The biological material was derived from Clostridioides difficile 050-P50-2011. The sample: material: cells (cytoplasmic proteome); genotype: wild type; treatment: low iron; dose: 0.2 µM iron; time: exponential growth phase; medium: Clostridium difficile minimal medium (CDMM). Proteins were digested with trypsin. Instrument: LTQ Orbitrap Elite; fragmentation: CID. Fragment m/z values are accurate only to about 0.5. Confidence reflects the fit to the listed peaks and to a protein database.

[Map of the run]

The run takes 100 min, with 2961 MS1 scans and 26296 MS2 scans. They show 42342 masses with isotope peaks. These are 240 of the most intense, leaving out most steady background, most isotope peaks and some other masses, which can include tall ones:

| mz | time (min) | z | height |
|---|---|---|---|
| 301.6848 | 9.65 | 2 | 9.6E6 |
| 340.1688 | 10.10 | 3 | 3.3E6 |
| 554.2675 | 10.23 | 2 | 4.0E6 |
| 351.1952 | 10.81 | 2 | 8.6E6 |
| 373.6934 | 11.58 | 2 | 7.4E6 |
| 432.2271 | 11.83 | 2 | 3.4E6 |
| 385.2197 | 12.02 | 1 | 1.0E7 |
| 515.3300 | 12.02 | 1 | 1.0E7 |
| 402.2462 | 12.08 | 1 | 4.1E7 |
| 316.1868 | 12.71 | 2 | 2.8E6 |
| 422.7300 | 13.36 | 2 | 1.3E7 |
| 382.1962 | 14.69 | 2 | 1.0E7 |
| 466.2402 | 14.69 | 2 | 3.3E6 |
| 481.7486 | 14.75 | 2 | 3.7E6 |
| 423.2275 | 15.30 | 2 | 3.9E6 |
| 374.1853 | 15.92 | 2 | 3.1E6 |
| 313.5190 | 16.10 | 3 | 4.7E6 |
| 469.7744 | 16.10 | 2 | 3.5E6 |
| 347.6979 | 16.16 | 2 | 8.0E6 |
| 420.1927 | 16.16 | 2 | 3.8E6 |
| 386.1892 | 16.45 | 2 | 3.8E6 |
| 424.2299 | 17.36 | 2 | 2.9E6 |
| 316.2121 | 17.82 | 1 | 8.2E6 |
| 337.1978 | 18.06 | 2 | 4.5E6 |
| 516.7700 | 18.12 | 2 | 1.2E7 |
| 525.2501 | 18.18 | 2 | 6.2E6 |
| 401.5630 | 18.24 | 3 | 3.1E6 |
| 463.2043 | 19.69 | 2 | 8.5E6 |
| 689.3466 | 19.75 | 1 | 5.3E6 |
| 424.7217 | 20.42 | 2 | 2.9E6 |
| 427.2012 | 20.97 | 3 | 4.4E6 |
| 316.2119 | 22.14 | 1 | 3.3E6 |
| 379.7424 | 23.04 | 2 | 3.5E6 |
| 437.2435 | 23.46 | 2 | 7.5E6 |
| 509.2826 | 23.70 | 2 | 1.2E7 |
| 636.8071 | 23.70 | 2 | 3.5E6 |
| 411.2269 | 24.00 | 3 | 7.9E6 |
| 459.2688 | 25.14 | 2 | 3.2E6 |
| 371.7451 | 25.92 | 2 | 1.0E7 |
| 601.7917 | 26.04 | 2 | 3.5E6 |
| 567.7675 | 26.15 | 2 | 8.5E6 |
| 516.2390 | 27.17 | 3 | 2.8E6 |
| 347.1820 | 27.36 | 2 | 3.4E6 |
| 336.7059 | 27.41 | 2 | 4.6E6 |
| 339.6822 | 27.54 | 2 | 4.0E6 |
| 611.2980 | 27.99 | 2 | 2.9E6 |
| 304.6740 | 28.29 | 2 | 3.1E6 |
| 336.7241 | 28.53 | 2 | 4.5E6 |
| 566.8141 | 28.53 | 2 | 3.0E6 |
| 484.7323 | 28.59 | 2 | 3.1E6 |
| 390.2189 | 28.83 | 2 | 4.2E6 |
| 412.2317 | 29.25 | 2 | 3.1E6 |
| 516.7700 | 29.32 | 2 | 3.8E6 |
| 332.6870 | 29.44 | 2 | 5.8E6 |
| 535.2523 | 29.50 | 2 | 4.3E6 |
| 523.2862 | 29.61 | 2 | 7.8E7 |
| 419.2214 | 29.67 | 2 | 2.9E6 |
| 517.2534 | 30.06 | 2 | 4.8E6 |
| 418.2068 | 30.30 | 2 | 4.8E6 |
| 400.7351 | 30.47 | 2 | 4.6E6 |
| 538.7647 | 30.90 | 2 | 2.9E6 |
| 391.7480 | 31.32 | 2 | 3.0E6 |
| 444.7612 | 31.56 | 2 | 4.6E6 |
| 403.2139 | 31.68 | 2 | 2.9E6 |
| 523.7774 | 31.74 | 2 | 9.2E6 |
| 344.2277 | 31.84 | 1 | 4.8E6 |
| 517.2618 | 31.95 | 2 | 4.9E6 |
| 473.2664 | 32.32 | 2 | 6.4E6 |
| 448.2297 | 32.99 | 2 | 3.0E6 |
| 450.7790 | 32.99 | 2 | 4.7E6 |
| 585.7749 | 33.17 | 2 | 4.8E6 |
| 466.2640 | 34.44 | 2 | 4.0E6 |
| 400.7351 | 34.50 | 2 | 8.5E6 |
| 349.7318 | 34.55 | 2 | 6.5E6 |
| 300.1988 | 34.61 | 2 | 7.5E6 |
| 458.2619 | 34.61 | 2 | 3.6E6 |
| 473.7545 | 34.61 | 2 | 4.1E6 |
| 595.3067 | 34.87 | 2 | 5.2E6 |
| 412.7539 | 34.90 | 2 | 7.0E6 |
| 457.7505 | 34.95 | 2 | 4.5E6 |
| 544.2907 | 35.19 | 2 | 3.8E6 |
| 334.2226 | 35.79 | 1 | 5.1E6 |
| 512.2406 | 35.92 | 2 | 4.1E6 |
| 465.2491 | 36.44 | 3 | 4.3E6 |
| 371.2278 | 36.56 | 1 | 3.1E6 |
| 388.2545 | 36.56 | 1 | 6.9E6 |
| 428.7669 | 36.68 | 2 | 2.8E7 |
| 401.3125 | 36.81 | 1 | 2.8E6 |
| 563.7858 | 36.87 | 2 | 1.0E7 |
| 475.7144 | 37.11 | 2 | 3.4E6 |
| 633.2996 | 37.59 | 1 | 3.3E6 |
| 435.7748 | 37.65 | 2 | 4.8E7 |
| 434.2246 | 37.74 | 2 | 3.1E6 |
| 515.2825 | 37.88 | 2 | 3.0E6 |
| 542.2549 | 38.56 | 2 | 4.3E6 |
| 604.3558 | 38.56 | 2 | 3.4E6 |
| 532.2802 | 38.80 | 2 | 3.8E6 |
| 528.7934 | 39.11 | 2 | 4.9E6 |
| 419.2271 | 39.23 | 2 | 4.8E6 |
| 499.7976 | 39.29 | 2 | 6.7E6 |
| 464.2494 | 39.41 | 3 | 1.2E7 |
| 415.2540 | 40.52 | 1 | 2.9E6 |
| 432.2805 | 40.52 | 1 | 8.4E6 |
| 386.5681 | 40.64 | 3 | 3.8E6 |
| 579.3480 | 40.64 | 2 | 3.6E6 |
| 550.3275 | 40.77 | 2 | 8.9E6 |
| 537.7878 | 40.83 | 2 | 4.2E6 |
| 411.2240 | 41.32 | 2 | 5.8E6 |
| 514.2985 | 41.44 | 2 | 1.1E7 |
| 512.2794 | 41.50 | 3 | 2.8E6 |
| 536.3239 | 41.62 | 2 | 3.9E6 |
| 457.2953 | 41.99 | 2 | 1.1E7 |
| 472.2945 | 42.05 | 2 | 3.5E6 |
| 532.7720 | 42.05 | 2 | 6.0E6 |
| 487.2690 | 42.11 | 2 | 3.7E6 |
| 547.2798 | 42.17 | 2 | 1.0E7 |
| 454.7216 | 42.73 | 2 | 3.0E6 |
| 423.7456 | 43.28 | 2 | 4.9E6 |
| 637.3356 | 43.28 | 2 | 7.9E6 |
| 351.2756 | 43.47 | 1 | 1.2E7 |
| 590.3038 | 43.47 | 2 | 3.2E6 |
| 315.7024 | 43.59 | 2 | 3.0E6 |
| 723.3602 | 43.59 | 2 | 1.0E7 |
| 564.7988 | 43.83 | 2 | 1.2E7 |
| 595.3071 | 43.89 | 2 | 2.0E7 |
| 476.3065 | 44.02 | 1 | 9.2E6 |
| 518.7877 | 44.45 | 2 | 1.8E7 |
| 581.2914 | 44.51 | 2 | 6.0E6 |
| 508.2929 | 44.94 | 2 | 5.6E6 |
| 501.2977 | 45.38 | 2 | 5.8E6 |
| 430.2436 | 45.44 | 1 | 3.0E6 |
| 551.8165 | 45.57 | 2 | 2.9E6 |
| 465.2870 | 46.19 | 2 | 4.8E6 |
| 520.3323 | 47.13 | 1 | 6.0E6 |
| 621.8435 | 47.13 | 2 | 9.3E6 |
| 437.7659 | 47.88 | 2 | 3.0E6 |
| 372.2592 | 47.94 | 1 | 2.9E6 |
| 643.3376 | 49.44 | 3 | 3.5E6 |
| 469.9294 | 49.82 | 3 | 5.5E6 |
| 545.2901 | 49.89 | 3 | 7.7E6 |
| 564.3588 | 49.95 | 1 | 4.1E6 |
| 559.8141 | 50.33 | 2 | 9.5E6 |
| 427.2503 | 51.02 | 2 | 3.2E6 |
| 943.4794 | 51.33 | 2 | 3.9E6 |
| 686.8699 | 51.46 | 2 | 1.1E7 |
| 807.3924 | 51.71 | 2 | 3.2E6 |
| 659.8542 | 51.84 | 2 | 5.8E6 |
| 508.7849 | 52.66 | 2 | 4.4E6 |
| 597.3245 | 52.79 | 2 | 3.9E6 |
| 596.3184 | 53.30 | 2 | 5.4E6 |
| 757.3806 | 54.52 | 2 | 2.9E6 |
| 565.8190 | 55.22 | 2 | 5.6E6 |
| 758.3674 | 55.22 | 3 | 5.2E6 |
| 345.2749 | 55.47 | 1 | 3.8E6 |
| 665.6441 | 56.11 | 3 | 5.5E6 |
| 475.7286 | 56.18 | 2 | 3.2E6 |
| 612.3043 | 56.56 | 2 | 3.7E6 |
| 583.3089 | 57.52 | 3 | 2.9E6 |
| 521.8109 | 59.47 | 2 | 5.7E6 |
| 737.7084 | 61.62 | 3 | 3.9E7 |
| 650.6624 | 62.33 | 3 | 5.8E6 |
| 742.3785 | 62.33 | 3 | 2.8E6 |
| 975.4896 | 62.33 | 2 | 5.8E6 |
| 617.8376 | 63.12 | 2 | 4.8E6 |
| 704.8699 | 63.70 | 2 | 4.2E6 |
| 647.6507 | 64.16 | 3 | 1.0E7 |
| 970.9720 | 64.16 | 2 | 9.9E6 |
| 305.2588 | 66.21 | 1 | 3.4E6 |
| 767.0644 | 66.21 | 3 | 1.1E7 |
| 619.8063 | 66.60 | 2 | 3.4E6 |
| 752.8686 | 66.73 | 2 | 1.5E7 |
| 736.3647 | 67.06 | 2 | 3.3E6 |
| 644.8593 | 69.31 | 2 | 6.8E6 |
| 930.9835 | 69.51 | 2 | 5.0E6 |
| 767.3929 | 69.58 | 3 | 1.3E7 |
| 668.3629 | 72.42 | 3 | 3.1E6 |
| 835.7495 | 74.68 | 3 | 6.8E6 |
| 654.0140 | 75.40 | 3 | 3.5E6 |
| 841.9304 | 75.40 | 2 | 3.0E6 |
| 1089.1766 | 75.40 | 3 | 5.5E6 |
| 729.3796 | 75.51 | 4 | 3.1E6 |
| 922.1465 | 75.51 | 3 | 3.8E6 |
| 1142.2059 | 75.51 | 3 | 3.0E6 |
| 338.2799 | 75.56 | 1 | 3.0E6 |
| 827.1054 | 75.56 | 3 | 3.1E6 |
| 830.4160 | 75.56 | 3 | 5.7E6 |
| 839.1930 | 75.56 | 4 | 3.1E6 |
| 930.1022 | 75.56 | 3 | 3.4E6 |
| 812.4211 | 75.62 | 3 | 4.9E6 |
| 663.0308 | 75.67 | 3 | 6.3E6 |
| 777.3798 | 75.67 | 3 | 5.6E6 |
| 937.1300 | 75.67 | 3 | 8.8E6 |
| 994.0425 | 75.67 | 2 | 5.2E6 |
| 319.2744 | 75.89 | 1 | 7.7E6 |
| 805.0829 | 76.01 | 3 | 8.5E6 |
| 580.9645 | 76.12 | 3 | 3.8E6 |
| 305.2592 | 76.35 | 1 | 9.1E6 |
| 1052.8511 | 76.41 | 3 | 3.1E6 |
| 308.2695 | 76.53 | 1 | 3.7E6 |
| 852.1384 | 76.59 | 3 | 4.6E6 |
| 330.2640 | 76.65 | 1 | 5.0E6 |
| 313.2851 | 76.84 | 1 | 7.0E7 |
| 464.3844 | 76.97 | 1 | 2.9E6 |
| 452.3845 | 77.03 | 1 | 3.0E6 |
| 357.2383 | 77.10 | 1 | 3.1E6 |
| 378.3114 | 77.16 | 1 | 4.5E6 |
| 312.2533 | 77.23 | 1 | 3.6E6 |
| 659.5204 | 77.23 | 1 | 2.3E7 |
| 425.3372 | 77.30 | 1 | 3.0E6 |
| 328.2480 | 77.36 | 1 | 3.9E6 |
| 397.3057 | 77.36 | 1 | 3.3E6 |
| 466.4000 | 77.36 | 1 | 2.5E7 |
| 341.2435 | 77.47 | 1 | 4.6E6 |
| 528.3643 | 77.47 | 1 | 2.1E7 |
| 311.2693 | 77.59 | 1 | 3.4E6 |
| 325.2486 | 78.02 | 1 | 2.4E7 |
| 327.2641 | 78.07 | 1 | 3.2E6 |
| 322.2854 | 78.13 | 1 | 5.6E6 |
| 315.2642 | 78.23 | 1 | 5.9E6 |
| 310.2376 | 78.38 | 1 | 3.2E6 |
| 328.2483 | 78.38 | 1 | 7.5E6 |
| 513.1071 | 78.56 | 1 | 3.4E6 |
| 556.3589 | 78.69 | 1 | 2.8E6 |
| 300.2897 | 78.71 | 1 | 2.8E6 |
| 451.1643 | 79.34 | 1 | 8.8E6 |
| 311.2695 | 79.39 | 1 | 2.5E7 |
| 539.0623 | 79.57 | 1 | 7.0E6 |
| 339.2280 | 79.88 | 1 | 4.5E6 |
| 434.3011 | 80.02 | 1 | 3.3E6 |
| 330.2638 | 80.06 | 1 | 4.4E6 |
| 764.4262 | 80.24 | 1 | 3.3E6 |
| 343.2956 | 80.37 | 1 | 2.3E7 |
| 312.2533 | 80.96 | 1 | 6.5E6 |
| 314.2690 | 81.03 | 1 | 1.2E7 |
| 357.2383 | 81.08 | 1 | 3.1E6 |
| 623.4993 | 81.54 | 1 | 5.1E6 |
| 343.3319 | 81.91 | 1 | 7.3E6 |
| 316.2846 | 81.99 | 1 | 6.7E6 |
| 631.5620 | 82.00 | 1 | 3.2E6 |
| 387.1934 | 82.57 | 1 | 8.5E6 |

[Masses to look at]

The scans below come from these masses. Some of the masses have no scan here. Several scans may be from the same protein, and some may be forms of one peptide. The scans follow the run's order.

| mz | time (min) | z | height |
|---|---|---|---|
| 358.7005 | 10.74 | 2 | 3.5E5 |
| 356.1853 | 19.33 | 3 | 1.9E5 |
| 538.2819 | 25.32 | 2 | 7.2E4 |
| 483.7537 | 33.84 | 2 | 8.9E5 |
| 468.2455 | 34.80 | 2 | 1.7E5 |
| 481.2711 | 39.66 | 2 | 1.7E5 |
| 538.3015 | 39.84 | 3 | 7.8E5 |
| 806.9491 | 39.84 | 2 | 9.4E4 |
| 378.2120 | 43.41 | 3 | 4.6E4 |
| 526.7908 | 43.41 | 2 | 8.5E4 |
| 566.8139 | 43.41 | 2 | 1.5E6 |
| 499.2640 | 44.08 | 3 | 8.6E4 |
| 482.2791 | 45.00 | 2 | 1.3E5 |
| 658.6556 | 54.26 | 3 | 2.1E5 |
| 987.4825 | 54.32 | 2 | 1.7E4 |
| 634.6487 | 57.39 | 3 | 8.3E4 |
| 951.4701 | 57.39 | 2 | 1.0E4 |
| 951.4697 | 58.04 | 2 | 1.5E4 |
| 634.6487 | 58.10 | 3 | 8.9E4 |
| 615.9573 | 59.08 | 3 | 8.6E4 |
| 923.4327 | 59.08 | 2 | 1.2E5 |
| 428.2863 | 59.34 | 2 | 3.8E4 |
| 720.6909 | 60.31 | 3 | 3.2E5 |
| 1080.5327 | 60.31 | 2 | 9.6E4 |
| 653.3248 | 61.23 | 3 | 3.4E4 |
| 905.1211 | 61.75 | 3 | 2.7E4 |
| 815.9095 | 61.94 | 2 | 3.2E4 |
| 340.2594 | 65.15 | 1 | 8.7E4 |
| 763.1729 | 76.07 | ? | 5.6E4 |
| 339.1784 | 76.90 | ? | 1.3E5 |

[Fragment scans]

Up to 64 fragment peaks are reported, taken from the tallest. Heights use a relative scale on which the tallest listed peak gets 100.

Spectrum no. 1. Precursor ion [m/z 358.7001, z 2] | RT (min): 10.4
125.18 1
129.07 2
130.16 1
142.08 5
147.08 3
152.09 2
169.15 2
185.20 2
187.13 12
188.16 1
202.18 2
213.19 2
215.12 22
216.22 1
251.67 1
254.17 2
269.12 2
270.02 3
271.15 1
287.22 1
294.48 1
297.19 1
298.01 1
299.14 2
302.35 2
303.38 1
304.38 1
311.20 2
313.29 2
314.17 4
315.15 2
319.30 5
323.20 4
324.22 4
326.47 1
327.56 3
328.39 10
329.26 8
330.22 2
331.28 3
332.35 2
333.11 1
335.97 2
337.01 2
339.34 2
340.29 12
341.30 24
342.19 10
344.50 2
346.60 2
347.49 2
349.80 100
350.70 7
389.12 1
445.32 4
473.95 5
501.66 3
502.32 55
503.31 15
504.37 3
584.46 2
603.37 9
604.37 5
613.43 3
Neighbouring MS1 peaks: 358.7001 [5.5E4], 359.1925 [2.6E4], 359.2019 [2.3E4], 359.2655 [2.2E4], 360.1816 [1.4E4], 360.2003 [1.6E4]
Identified fragments:
mz,ion
147.08,y1
445.32,y4
502.32,y5
603.37,y6
215.12,b2
331.28,y3-NH3
254.17,b3-H2O
187.13,a2
341.30,a4
349.80,precursor-H2O++
503.31,y5 M+1
Assignment: LTGPSNK
Assignment confidence: 0.50
Other contenders: -

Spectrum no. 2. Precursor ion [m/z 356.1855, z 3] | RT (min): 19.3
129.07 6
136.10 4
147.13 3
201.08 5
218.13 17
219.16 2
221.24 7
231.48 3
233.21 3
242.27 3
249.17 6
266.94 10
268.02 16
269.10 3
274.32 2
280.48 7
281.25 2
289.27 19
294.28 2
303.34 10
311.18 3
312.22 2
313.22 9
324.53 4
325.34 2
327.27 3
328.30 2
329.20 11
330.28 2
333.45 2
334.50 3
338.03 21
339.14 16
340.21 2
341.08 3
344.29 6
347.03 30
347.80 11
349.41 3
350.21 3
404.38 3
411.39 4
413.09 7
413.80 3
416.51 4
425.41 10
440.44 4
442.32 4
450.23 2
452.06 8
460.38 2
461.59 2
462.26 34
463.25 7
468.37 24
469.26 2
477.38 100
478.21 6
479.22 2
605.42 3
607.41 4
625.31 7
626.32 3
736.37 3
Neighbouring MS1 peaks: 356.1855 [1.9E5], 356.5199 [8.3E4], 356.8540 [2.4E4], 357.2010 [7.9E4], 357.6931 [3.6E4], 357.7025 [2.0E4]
Identified fragments:
mz,ion
147.13,y1
218.13,y2
347.03,y3
462.26,y4
625.31,y5
477.38,y8++
242.27,b2
442.32,b4
605.42,b5
303.34,b5++
425.41,b7++
129.07,y1-H2O
329.20,y3-H2O
468.37,y8-H2O++
313.22,b3 or y5++
136.10,immonium Y
463.25,y4 M+1
626.32,y5 M+1
Assignment: IKAEYDEAK
Assignment confidence: 0.99
Other contenders: -

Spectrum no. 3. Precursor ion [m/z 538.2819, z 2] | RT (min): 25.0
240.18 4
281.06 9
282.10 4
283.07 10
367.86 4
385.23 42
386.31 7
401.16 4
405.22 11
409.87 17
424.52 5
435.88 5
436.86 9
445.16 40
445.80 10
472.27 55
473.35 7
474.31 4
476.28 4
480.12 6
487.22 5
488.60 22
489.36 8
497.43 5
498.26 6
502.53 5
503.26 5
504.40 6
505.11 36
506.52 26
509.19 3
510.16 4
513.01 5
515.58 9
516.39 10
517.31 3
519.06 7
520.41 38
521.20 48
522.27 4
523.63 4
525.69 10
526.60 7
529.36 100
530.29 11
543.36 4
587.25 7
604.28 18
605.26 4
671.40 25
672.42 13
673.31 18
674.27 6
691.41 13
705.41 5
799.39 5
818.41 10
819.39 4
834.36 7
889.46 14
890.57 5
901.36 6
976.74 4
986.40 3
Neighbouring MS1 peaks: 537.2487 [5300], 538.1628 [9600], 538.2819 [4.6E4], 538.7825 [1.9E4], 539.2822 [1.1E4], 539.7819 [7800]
Identified fragments:
mz,ion
385.23,y3
472.27,y4
543.36,y5
671.40,y6
818.41,y7
409.87,y7++
889.46,y8
445.16,y8++
405.22,b4
604.28,b6
691.41,b7
901.36,b9
240.18,b3-H2O
587.25,b6-NH3
673.31,b7-H2O
529.36,precursor-H2O++
386.31,y3 M+1
473.35,y4 M+1
605.26,b6 M+1
672.42,y6 M+1
819.39,y7 M+1
890.57,y8 M+1
Assignment: VSAM(+15.99)QASPIR
Assignment confidence: 0.99
Other contenders: -

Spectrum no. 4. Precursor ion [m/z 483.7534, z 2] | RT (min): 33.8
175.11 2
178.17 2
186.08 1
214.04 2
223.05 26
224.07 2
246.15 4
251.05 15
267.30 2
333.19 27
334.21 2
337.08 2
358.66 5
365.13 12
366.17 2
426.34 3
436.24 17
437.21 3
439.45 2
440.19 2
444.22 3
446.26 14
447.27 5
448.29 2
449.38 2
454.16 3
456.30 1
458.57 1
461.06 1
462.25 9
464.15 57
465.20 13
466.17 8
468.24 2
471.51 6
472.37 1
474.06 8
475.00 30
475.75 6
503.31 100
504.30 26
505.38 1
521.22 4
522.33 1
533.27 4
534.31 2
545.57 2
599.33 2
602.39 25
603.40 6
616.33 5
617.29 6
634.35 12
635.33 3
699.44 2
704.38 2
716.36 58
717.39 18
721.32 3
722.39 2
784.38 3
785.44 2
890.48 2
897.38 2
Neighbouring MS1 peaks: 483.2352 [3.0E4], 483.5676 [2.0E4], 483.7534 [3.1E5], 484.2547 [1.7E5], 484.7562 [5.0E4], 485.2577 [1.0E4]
Identified fragments:
mz,ion
175.11,y1
246.15,y2
333.19,y3
446.26,y4
503.31,y5
602.39,y6
716.36,y7
358.66,y7++
251.05,b2
365.13,b3
464.15,b4
521.22,b5
634.35,b6
721.32,b7
616.33,b6-H2O
617.29,b6-NH3
223.05,a2
436.24,a4
475.00,precursor-H2O++
366.17,b3 M+1
465.20,b4 M+1
504.30,y5 M+1
522.33,b5 M+1
603.40,y6 M+1
635.33,b6 M+1
717.39,y7 M+1
722.39,b7 M+1
Assignment: SYNVGLSAR
Assignment confidence: 0.99
Other contenders: -

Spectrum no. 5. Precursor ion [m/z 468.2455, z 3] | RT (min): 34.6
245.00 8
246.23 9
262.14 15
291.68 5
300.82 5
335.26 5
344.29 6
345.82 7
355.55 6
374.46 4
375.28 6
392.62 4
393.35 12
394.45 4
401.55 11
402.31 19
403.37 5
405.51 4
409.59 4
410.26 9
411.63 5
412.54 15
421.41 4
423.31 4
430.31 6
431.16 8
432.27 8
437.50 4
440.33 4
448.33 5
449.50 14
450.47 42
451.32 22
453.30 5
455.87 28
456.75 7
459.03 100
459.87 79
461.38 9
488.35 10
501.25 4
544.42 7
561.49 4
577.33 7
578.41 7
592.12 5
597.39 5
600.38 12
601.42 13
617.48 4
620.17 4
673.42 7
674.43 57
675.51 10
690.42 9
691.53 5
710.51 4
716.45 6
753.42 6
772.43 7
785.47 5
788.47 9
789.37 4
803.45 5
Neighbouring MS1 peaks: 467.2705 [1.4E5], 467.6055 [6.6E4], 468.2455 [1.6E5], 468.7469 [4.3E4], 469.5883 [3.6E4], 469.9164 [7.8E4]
Identified fragments:
mz,ion
544.42,y5
601.42,y6
716.45,y7
803.45,y8
673.42,y13++
449.50,y13+++
501.25,b5
600.38,b6
459.03,b10++
Assignment: GRDATVSDGGLNLK
Assignment confidence: 0.95
Other contenders: -

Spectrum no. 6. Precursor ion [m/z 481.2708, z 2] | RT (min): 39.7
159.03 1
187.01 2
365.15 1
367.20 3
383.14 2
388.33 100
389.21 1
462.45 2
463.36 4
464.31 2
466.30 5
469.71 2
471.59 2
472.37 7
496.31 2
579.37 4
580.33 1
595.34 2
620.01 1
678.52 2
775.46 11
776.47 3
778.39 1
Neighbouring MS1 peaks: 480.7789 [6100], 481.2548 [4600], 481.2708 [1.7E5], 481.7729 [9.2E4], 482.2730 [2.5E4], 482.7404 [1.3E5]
Identified fragments:
mz,ion
367.20,y3
466.30,y4
579.37,y5
678.52,y6
775.46,y7
388.33,y7++
383.14,b4
496.31,b5
595.34,b6
365.15,b4-H2O
472.37,precursor-H2O++
580.33,y5 M+1
776.47,y7 M+1
Assignment: DAPVIVYGK
Assignment confidence: 0.99
Other contenders: -

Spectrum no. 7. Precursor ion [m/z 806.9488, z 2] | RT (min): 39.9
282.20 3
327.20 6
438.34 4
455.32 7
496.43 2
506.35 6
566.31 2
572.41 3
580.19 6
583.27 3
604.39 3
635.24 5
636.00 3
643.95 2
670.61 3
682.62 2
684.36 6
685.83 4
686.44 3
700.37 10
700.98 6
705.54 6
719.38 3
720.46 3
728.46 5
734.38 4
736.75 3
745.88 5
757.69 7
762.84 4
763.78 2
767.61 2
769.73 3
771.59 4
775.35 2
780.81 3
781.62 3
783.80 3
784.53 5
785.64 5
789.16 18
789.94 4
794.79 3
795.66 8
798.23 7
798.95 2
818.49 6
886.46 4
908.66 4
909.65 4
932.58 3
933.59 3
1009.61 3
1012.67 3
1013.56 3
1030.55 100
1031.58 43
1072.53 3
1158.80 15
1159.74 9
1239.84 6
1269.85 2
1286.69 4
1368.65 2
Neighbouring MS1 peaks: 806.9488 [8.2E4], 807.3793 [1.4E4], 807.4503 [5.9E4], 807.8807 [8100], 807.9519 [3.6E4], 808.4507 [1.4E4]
Identified fragments:
mz,ion
604.39,y5
705.54,y6
818.49,y7
933.59,y8
1030.55,y9
1158.80,y10
1286.69,y11
700.37,y12++
327.20,b3
455.32,b4
795.66,b7
908.66,b8
1009.61,b9
1239.84,b11
1012.67,y9-H2O
1269.85,y11-NH3
438.34,b4-NH3
566.31,b5-NH3
1031.58,y9 M+1
1159.74,y10 M+1
Assignment: VNLQKPDITTEQVK
Assignment confidence: 0.99
Other contenders: -

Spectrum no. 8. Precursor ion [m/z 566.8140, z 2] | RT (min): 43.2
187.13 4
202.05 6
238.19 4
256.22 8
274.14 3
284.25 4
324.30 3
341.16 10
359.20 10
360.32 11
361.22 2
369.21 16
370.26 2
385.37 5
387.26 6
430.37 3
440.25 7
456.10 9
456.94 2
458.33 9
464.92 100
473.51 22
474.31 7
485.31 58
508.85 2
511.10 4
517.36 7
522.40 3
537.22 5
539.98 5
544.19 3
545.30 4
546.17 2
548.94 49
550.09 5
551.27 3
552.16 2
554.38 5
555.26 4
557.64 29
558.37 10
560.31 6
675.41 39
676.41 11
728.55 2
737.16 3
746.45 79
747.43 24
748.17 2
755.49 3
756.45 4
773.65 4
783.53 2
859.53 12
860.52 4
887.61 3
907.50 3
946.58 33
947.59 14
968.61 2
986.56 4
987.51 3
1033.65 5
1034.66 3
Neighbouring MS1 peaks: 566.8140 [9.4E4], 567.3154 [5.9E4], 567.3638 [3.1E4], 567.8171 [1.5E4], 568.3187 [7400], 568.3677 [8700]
Identified fragments:
mz,ion
360.32,y3
560.31,y5
675.41,y6
746.45,y7
859.53,y8
946.58,y9
1033.65,y10
517.36,y10++
187.13,b2
274.14,b3
387.26,b4
458.33,b5
887.61,b9
986.56,b10
464.92,y9-H2O++
256.22,b3-H2O
369.21,b4-H2O
440.25,b5-H2O
755.49,b8-H2O
968.61,b10-H2O
359.20,a4
545.30,a6
473.51,y4 or y9++
557.64,precursor-H2O++
361.22,y3 M+1
676.41,y6 M+1
747.43,y7 M+1
860.52,y8 M+1
947.59,y9 M+1
987.51,b10 M+1
1034.66,y10 M+1
Assignment: VSSIADSINVK
Assignment confidence: 0.99
Other contenders: -

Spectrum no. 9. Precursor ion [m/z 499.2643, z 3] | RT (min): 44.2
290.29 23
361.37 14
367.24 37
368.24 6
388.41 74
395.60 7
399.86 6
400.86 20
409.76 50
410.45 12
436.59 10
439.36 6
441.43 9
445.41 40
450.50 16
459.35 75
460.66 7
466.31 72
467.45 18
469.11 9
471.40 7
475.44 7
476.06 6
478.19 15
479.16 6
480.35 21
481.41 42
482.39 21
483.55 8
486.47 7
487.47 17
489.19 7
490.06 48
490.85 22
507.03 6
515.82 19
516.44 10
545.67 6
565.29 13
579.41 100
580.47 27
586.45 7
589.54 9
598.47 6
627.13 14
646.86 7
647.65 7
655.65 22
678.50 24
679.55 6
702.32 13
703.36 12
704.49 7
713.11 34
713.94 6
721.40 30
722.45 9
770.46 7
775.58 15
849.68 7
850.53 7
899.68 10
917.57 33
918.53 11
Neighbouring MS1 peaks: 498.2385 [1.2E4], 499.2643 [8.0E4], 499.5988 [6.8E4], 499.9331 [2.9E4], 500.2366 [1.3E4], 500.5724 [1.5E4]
Compared with scan 6, the neutral mass is about 534.24 Da heavier. Recurring here: that scan's y3, y4, y5, y6, y7 and y7++. Shifted by that mass: that scan's b4 to 917.57 (b9 here).
Identified fragments:
mz,ion
367.24,y3
466.31,y4
579.41,y5
290.29,y5++
678.50,y6
775.58,y7
388.41,y7++
481.41,y9++
627.13,y11++
655.65,y12++
713.11,y13++
721.40,b7
361.37,b7++
409.76,b8++
917.57,b9
459.35,b9++
515.82,b10++
565.29,b11++
400.86,b8-H2O++
450.50,b9-H2O++
368.24,y3 M+1
467.45,y4 M+1
580.47,y5 M+1
679.55,y6 M+1
722.45,b7 M+1
918.53,b9 M+1
Assignment: AN(+0.98)GYKDAPVIVYGK
Assignment confidence: 0.85
Other contenders: -

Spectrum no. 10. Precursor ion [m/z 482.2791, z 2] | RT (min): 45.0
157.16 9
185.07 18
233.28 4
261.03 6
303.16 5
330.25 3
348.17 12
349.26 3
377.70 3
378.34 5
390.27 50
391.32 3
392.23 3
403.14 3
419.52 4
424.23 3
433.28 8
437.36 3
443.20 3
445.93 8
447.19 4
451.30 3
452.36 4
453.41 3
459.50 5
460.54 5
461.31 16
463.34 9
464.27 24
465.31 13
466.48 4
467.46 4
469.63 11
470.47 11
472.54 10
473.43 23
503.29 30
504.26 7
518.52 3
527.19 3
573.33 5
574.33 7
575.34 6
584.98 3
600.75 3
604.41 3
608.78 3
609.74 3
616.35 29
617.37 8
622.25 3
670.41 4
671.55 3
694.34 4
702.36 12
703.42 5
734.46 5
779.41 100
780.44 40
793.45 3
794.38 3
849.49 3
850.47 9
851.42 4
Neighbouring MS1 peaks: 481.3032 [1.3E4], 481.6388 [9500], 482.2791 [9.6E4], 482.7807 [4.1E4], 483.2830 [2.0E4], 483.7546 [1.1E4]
Identified fragments:
mz,ion
390.27,y3
503.29,y4
616.35,y5
779.41,y6
850.47,y7
185.07,b2
348.17,b3
461.31,b4
574.33,b5
330.25,b3-H2O
443.20,b4-H2O
670.41,b6-H2O
157.16,a2
433.28,a4
473.43,precursor-H2O++
391.32,y3 M+1
504.26,y4 M+1
617.37,y5 M+1
780.44,y6 M+1
851.42,y7 M+1
Assignment: LAYILNEK
Assignment confidence: 0.99
Other contenders: -

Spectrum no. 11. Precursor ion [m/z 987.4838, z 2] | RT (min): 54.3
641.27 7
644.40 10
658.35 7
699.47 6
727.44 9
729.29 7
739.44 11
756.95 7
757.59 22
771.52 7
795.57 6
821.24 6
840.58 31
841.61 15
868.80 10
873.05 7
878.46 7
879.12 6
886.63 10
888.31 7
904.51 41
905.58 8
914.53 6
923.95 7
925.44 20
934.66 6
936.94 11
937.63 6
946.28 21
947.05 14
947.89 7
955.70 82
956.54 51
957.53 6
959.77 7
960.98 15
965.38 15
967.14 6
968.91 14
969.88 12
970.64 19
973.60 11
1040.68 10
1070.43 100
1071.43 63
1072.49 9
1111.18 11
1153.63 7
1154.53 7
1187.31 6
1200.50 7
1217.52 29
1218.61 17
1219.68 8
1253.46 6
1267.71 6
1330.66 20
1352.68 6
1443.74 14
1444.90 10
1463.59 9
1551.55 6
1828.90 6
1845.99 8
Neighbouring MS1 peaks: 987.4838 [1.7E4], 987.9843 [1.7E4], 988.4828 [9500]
Identified fragments:
mz,ion
658.35,y5
1070.43,y9
1217.52,y10
1330.66,y11
1443.74,y12
873.05,y15++
1845.99,y16
644.40,b6
757.59,b7
904.51,b8
641.27,y5-NH3
1200.50,y10-NH3
1828.90,y16-NH3
739.44,b7-H2O
886.63,b8-H2O
1040.68,b10-H2O
973.60,y8 or a9
905.58,b8 M+1
1071.43,y9 M+1
1218.61,y10 M+1
1444.90,y12 M+1
Assignment: KTSDVLLM(+15.99)PGEEFSYNK
Assignment confidence: 0.99
Other contenders: -

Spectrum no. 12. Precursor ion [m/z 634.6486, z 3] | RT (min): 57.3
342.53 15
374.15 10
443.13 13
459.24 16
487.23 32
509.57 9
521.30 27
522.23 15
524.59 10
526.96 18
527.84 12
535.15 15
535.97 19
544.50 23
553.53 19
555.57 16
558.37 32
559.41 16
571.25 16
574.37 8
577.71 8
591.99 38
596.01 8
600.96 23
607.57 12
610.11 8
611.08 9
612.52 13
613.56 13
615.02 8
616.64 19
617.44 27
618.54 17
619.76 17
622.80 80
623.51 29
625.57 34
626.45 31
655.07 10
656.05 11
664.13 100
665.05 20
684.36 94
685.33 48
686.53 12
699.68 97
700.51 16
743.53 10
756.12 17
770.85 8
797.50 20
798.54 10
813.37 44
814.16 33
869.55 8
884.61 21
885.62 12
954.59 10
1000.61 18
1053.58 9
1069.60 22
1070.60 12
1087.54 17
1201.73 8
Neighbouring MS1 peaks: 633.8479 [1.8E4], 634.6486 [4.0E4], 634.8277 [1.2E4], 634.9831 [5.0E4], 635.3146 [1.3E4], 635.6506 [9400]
Identified fragments:
mz,ion
521.30,y4
684.36,y5
797.50,y6
884.61,y7
571.25,y9++
664.13,y11++
699.68,y12++
756.12,y13++
813.37,y14++
591.99,y15+++
553.53,b10++
610.11,b11++
374.15,b3-H2O
487.23,b4-H2O
558.37,b5-H2O
544.50,b10-H2O++
600.96,b11-H2O++
869.55,b15-H2O++
443.13,y11+++ or y7++
559.41,b5-H2O M+1
685.33,y5 M+1
798.54,y6 M+1
885.62,y7 M+1
Assignment: EFDLAANKESIYNM(+15.99)IK
Assignment confidence: 0.99
Other contenders: -

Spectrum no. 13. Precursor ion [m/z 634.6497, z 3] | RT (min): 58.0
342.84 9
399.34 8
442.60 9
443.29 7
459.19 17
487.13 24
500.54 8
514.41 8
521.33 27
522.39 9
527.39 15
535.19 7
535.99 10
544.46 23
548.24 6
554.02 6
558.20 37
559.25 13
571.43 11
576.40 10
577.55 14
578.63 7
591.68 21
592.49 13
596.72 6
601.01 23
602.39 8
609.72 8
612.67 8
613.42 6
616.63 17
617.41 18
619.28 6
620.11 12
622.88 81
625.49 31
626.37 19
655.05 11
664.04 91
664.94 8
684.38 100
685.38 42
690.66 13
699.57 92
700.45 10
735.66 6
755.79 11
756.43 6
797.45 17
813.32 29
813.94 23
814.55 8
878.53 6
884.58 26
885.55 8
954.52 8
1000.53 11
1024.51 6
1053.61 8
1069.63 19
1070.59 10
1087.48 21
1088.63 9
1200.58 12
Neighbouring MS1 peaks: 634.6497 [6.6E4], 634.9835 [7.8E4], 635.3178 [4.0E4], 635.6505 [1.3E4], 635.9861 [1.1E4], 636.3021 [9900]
The same precursor as scan 12. The peaks in common include scan 12's y4, y5, y6, y7, y9++, y11++, y12++ and y13++.
Identified fragments:
mz,ion
521.33,y4
684.38,y5
342.84,y5++
797.45,y6
399.34,y6++
884.58,y7
571.43,y9++
664.04,y11++
699.57,y12++
755.79,y13++
576.40,b5
609.72,b11++
558.20,b5-H2O
1000.53,b9-H2O
544.46,b10-H2O++
1200.58,b11-H2O
601.01,b11-H2O++
548.24,a5
522.39,y4 M+1
559.25,b5-H2O M+1
685.38,y5 M+1
885.55,y7 M+1
Assignment: EFDLAANKESIYNM(+15.99)IK
Assignment confidence: 0.99
Other contenders: -

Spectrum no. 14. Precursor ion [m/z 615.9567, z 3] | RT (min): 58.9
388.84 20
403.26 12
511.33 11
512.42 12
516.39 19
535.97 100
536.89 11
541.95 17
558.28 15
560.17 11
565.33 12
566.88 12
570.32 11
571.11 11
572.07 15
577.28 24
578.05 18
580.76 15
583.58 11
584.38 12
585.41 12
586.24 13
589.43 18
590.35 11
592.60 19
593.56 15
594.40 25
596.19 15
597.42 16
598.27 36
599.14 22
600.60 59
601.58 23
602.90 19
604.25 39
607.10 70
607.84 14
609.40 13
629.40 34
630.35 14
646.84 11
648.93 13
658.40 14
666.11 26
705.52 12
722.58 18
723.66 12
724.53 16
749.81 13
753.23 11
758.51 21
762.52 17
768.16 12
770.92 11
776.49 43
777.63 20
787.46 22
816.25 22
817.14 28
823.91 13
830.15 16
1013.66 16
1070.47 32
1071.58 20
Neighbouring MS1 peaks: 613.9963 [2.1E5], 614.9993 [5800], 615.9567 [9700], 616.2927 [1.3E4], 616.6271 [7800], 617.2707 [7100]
Compared with scan 11, this peptide measures about 128.10 Da lighter. Recurring here: scan 11's y5 and y9. Moved by the same mass: scan 11's b6 to 516.39 (b5 here), b7 to 629.40 (b6 here), b8 to 776.49 (b7 here).
Identified fragments:
mz,ion
511.33,y4
658.40,y5
787.46,y6
1070.47,y9
535.97,y9++
609.40,y10++
666.11,y11++
722.58,y12++
403.26,b4
516.39,b5
629.40,b6
776.49,b7
758.51,b7-H2O
630.35,b6 M+1
777.63,b7 M+1
1071.58,y9 M+1
Assignment: TSDVLLM(+15.99)PGEEFSYNK
Assignment confidence: 0.90
Other contenders: -

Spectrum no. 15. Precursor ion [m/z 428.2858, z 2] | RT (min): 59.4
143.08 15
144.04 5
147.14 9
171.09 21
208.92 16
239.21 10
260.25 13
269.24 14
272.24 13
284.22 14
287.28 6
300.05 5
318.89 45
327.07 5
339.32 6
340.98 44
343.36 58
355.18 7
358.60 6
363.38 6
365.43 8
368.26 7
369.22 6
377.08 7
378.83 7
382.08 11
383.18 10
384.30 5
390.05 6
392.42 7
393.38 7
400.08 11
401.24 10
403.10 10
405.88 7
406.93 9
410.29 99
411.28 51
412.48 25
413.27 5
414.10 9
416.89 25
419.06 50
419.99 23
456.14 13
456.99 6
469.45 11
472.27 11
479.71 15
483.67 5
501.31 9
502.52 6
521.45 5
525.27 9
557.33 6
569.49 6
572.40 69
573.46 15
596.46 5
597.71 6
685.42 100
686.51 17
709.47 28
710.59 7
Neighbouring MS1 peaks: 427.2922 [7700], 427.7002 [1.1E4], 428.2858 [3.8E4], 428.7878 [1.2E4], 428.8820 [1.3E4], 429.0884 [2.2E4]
Identified fragments:
mz,ion
147.14,y1
260.25,y2
501.31,y4
572.40,y5
685.42,y6
343.36,y6++
400.08,y7++
171.09,b2
284.22,b3
355.18,b4
596.46,b6
709.47,b7
143.08,a2
419.06,precursor-H2O++
573.46,y5 M+1
686.51,y6 M+1
710.59,b7 M+1
Assignment: GLIAQILK
Assignment confidence: 0.99
Other contenders: -

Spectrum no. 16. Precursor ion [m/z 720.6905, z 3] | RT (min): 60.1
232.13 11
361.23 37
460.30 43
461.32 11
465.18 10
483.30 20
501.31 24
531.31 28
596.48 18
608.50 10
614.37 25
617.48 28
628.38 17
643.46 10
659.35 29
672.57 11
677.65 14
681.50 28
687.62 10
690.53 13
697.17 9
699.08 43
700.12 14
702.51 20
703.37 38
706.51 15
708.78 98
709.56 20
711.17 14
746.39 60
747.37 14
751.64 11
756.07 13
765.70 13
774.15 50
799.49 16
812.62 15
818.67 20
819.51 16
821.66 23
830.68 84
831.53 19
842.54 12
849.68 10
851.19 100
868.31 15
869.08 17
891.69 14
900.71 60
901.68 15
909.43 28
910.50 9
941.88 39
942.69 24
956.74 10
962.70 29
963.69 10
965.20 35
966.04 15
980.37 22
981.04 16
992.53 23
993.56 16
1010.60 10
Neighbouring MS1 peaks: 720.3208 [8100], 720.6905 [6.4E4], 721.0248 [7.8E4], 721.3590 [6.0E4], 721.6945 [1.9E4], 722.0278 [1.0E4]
Identified fragments:
mz,ion
232.13,y2
361.23,y3
460.30,y4
531.31,y5
659.35,y6
746.39,y7
909.43,y8
1010.60,y9
681.50,y12++
774.15,y14++
830.68,y15++
501.31,b5
614.37,b6
799.49,b8
751.64,b14++
851.19,b16++
900.71,b17++
965.20,b18++
992.53,y9-H2O
483.30,b5-H2O
617.48,b12-H2O++
699.08,b13-H2O++
461.32,y4 M+1
747.37,y7 M+1
910.50,y8 M+1
Assignment: TVNSVIGQYSTTYSQAVEGR
Assignment confidence: 0.99
Other contenders: -

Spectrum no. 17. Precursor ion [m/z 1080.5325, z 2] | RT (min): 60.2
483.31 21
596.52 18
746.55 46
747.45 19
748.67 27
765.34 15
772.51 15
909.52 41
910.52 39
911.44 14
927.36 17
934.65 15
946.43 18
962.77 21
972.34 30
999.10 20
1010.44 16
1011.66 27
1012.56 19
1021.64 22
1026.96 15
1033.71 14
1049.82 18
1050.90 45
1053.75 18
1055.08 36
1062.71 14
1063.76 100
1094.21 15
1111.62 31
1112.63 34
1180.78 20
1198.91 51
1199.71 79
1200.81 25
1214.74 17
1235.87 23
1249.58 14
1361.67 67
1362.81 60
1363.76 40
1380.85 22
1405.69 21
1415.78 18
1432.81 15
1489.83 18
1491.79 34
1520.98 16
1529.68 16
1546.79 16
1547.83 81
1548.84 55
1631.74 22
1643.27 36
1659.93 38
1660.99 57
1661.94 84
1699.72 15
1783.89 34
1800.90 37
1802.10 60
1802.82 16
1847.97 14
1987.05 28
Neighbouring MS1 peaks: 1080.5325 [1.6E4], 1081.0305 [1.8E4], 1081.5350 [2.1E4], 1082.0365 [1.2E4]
Same neutral mass as scan 16, at another charge and at about the same time. Recurring here: scan 16's y7, y8 and y9.
Identified fragments:
mz,ion
746.55,y7
909.52,y8
1010.44,y9
1111.62,y10
1361.67,y12
1489.83,y13
1546.79,y14
1659.93,y15
962.77,b9
483.31,b5-H2O
596.52,b6-H2O
934.65,a9
747.45,y7 M+1
1362.81,y12 M+1
Assignment: TVNSVIGQYSTTYSQAVEGR
Assignment confidence: 0.90
Other contenders: -

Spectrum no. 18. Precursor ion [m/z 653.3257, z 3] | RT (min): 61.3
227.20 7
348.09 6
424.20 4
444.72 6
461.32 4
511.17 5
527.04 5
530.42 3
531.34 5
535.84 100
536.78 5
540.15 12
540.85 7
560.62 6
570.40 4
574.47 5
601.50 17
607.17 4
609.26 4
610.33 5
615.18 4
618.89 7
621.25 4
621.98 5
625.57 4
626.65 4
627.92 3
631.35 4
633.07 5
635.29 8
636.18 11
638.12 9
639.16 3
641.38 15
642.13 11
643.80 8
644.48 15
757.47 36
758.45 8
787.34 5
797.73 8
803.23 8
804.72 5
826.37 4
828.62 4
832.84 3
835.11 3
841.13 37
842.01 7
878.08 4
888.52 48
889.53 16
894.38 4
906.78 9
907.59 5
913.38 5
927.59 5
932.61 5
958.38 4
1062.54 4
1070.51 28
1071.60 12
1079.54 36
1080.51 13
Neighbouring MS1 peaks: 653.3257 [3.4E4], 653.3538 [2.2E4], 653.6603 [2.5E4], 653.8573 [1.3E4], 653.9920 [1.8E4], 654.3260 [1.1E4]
Relative to scan 11, this peptide measures about 16.00 Da lighter. Shared peaks include scan 11's b6, b7 and y9. Moved by the same mass: scan 11's b8 to 888.52.
Identified fragments:
mz,ion
424.20,y3
511.17,y4
787.34,y6
1070.51,y9
535.84,y9++
601.50,y10++
531.34,b5
644.48,b6
757.47,b7
888.52,b8
641.38,y5-NH3
906.78,b16++ or y16-H2O++
758.45,b7 M+1
889.53,b8 M+1
1071.60,y9 M+1
Assignment: KTSDVLLMPGEEFSYNK
Assignment confidence: 0.99
Other contenders: -

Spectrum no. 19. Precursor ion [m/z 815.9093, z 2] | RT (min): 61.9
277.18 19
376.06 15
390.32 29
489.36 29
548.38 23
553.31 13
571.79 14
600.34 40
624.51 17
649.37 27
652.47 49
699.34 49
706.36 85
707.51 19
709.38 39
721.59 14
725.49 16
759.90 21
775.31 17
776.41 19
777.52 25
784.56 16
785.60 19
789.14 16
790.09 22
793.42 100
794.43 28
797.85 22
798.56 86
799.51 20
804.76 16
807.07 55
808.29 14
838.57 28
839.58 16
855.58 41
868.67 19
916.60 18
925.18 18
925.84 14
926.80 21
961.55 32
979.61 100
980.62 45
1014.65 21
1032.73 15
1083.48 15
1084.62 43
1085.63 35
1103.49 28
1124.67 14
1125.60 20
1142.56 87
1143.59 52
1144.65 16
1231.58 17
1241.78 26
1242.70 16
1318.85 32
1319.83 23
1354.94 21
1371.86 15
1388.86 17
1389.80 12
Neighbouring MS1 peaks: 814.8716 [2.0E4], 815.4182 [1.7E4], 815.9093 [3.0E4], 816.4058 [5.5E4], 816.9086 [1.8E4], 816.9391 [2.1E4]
Identified fragments:
mz,ion
548.38,y5
649.37,y6
706.36,y7
793.42,y8
979.61,y9
1142.56,y10
571.79,y10++
1241.78,y11
277.18,b2
390.32,b3
489.36,b4
652.47,b5
838.57,b6
1083.48,b9
776.41,y8-NH3
1125.60,y10-NH3
624.51,a5
807.07,precursor-H2O++
707.51,y7 M+1
794.43,y8 M+1
839.58,b6 M+1
980.62,y9 M+1
1143.59,y10 M+1
1242.70,y11 M+1
Assignment: IYIVYWSGTGNTEK
Assignment confidence: 0.99
Other contenders: -

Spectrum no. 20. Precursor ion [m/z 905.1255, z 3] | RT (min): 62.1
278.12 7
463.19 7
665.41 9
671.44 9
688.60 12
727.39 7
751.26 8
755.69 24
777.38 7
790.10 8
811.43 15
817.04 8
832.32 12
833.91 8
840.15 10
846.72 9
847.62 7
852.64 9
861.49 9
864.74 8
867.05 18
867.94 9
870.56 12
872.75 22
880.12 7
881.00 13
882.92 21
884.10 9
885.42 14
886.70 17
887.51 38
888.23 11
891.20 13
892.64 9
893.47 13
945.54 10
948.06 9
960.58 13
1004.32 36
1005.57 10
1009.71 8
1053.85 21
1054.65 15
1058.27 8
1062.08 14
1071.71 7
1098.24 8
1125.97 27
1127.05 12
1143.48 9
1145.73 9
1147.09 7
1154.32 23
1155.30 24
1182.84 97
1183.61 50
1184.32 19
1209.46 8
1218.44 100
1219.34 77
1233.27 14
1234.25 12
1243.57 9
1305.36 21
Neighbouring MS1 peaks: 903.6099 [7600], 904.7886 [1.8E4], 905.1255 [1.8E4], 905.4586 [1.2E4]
Identified fragments:
mz,ion
688.60,y6
1143.48,y10
811.43,y15++
1004.32,y19++
1125.97,y22++
751.26,y22+++
1182.84,y24++
1218.44,y25++
278.12,b2
463.19,b5
671.44,y6-NH3
1145.73,y23-H2O++
Assignment: NYAGGGSVSSVIYGNSGDKPN(+0.98)ISIEVK
Assignment confidence: 0.50
Other contenders: NYAGGGSVSSVIYGNSGDKPNISIEVK selected as M+1 (prob. 0.30); NYAGGGSVSSVIYGN(+0.98)SGDKPNISIEVK (prob. 0.10)

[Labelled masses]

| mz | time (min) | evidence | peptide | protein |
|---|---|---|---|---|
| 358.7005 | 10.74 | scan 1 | LTGPSNK (uncertain) | Vancomycin resistance protein, vanW family (A0AB74Q7I8), if the peptide is right |
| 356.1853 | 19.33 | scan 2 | IKAEYDEAK | Vancomycin resistance protein, vanW family (A0AB74Q7I8) |
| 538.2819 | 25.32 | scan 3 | VSAM(+15.99)QASPIR | aspB |
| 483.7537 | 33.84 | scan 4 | SYNVGLSAR | Vancomycin resistance protein, vanW family (A0AB74Q7I8) |
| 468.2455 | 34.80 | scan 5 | GRDATVSDGGLNLK | Vancomycin resistance protein, vanW family (A0AB74Q7I8) |
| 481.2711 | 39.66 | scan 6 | DAPVIVYGK | Vancomycin resistance protein, vanW family (A0AB74Q7I8) |
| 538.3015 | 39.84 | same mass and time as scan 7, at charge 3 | VNLQKPDITTEQVK | Vancomycin resistance protein, vanW family (A0AB74Q7I8) |
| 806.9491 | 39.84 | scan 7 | VNLQKPDITTEQVK | Vancomycin resistance protein, vanW family (A0AB74Q7I8) |
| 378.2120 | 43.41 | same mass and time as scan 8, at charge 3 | VSSIADSINVK | Vancomycin resistance protein, vanW family (A0AB74Q7I8) |
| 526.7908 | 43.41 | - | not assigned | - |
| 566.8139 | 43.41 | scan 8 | VSSIADSINVK | Vancomycin resistance protein, vanW family (A0AB74Q7I8) |
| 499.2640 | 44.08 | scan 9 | AN(+0.98)GYKDAPVIVYGK | Vancomycin resistance protein, vanW family (A0AB74Q7I8) |
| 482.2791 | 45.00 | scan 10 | LAYILNEK | aspB |
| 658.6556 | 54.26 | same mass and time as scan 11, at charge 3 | KTSDVLLM(+15.99)PGEEFSYNK | Vancomycin resistance protein, vanW family (A0AB74Q7I8) |
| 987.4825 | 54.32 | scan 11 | KTSDVLLM(+15.99)PGEEFSYNK | Vancomycin resistance protein, vanW family (A0AB74Q7I8) |
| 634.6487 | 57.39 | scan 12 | EFDLAANKESIYNM(+15.99)IK | Vancomycin resistance protein, vanW family (A0AB74Q7I8) |
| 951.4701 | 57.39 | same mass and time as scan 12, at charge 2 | EFDLAANKESIYNM(+15.99)IK | Vancomycin resistance protein, vanW family (A0AB74Q7I8) |
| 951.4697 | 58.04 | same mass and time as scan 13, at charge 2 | EFDLAANKESIYNM(+15.99)IK | Vancomycin resistance protein, vanW family (A0AB74Q7I8) |
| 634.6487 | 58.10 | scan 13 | EFDLAANKESIYNM(+15.99)IK | Vancomycin resistance protein, vanW family (A0AB74Q7I8) |
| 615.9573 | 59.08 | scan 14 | TSDVLLM(+15.99)PGEEFSYNK | Vancomycin resistance protein, vanW family (A0AB74Q7I8) |
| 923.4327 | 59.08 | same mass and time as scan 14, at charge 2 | TSDVLLM(+15.99)PGEEFSYNK | Vancomycin resistance protein, vanW family (A0AB74Q7I8) |
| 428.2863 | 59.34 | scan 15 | GLIAQILK | aspB |
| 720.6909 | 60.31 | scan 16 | TVNSVIGQYSTTYSQAVEGR | Vancomycin resistance protein, vanW family (A0AB74Q7I8) |
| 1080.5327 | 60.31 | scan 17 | TVNSVIGQYSTTYSQAVEGR | Vancomycin resistance protein, vanW family (A0AB74Q7I8) |
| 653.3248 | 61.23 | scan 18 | KTSDVLLMPGEEFSYNK | Vancomycin resistance protein, vanW family (A0AB74Q7I8) |
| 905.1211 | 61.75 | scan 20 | NYAGGGSVSSVIYGNSGDKPN(+0.98)ISIEVK (uncertain) | Vancomycin resistance protein, vanW family (A0AB74Q7I8) |
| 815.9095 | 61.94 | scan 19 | IYIVYWSGTGNTEK | Flavodoxin (A0A9P3WTD9) |
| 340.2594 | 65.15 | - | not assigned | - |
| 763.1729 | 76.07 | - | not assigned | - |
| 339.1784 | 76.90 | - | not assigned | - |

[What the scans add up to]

- Scans 2, 4, 5, 6, 7, 8, 9, 11, 12, 13, 14, 16, 17, 18 and 20: 12 peptides of Vancomycin resistance protein, vanW family (SAMEA1402399_00604, A0AB74Q7I8). These scans cover residues 136-144, 149-159, 182-197, 208-267, 275-288, 331-344 and 357-383 of its 419 residues. Scan 1 may belong here too.
- Scans 3, 10 and 15: 3 peptides of Aminotransferase (aspB, Q18BK6). These scans cover residues 7-16, 253-260 and 370-377 of its 398 residues.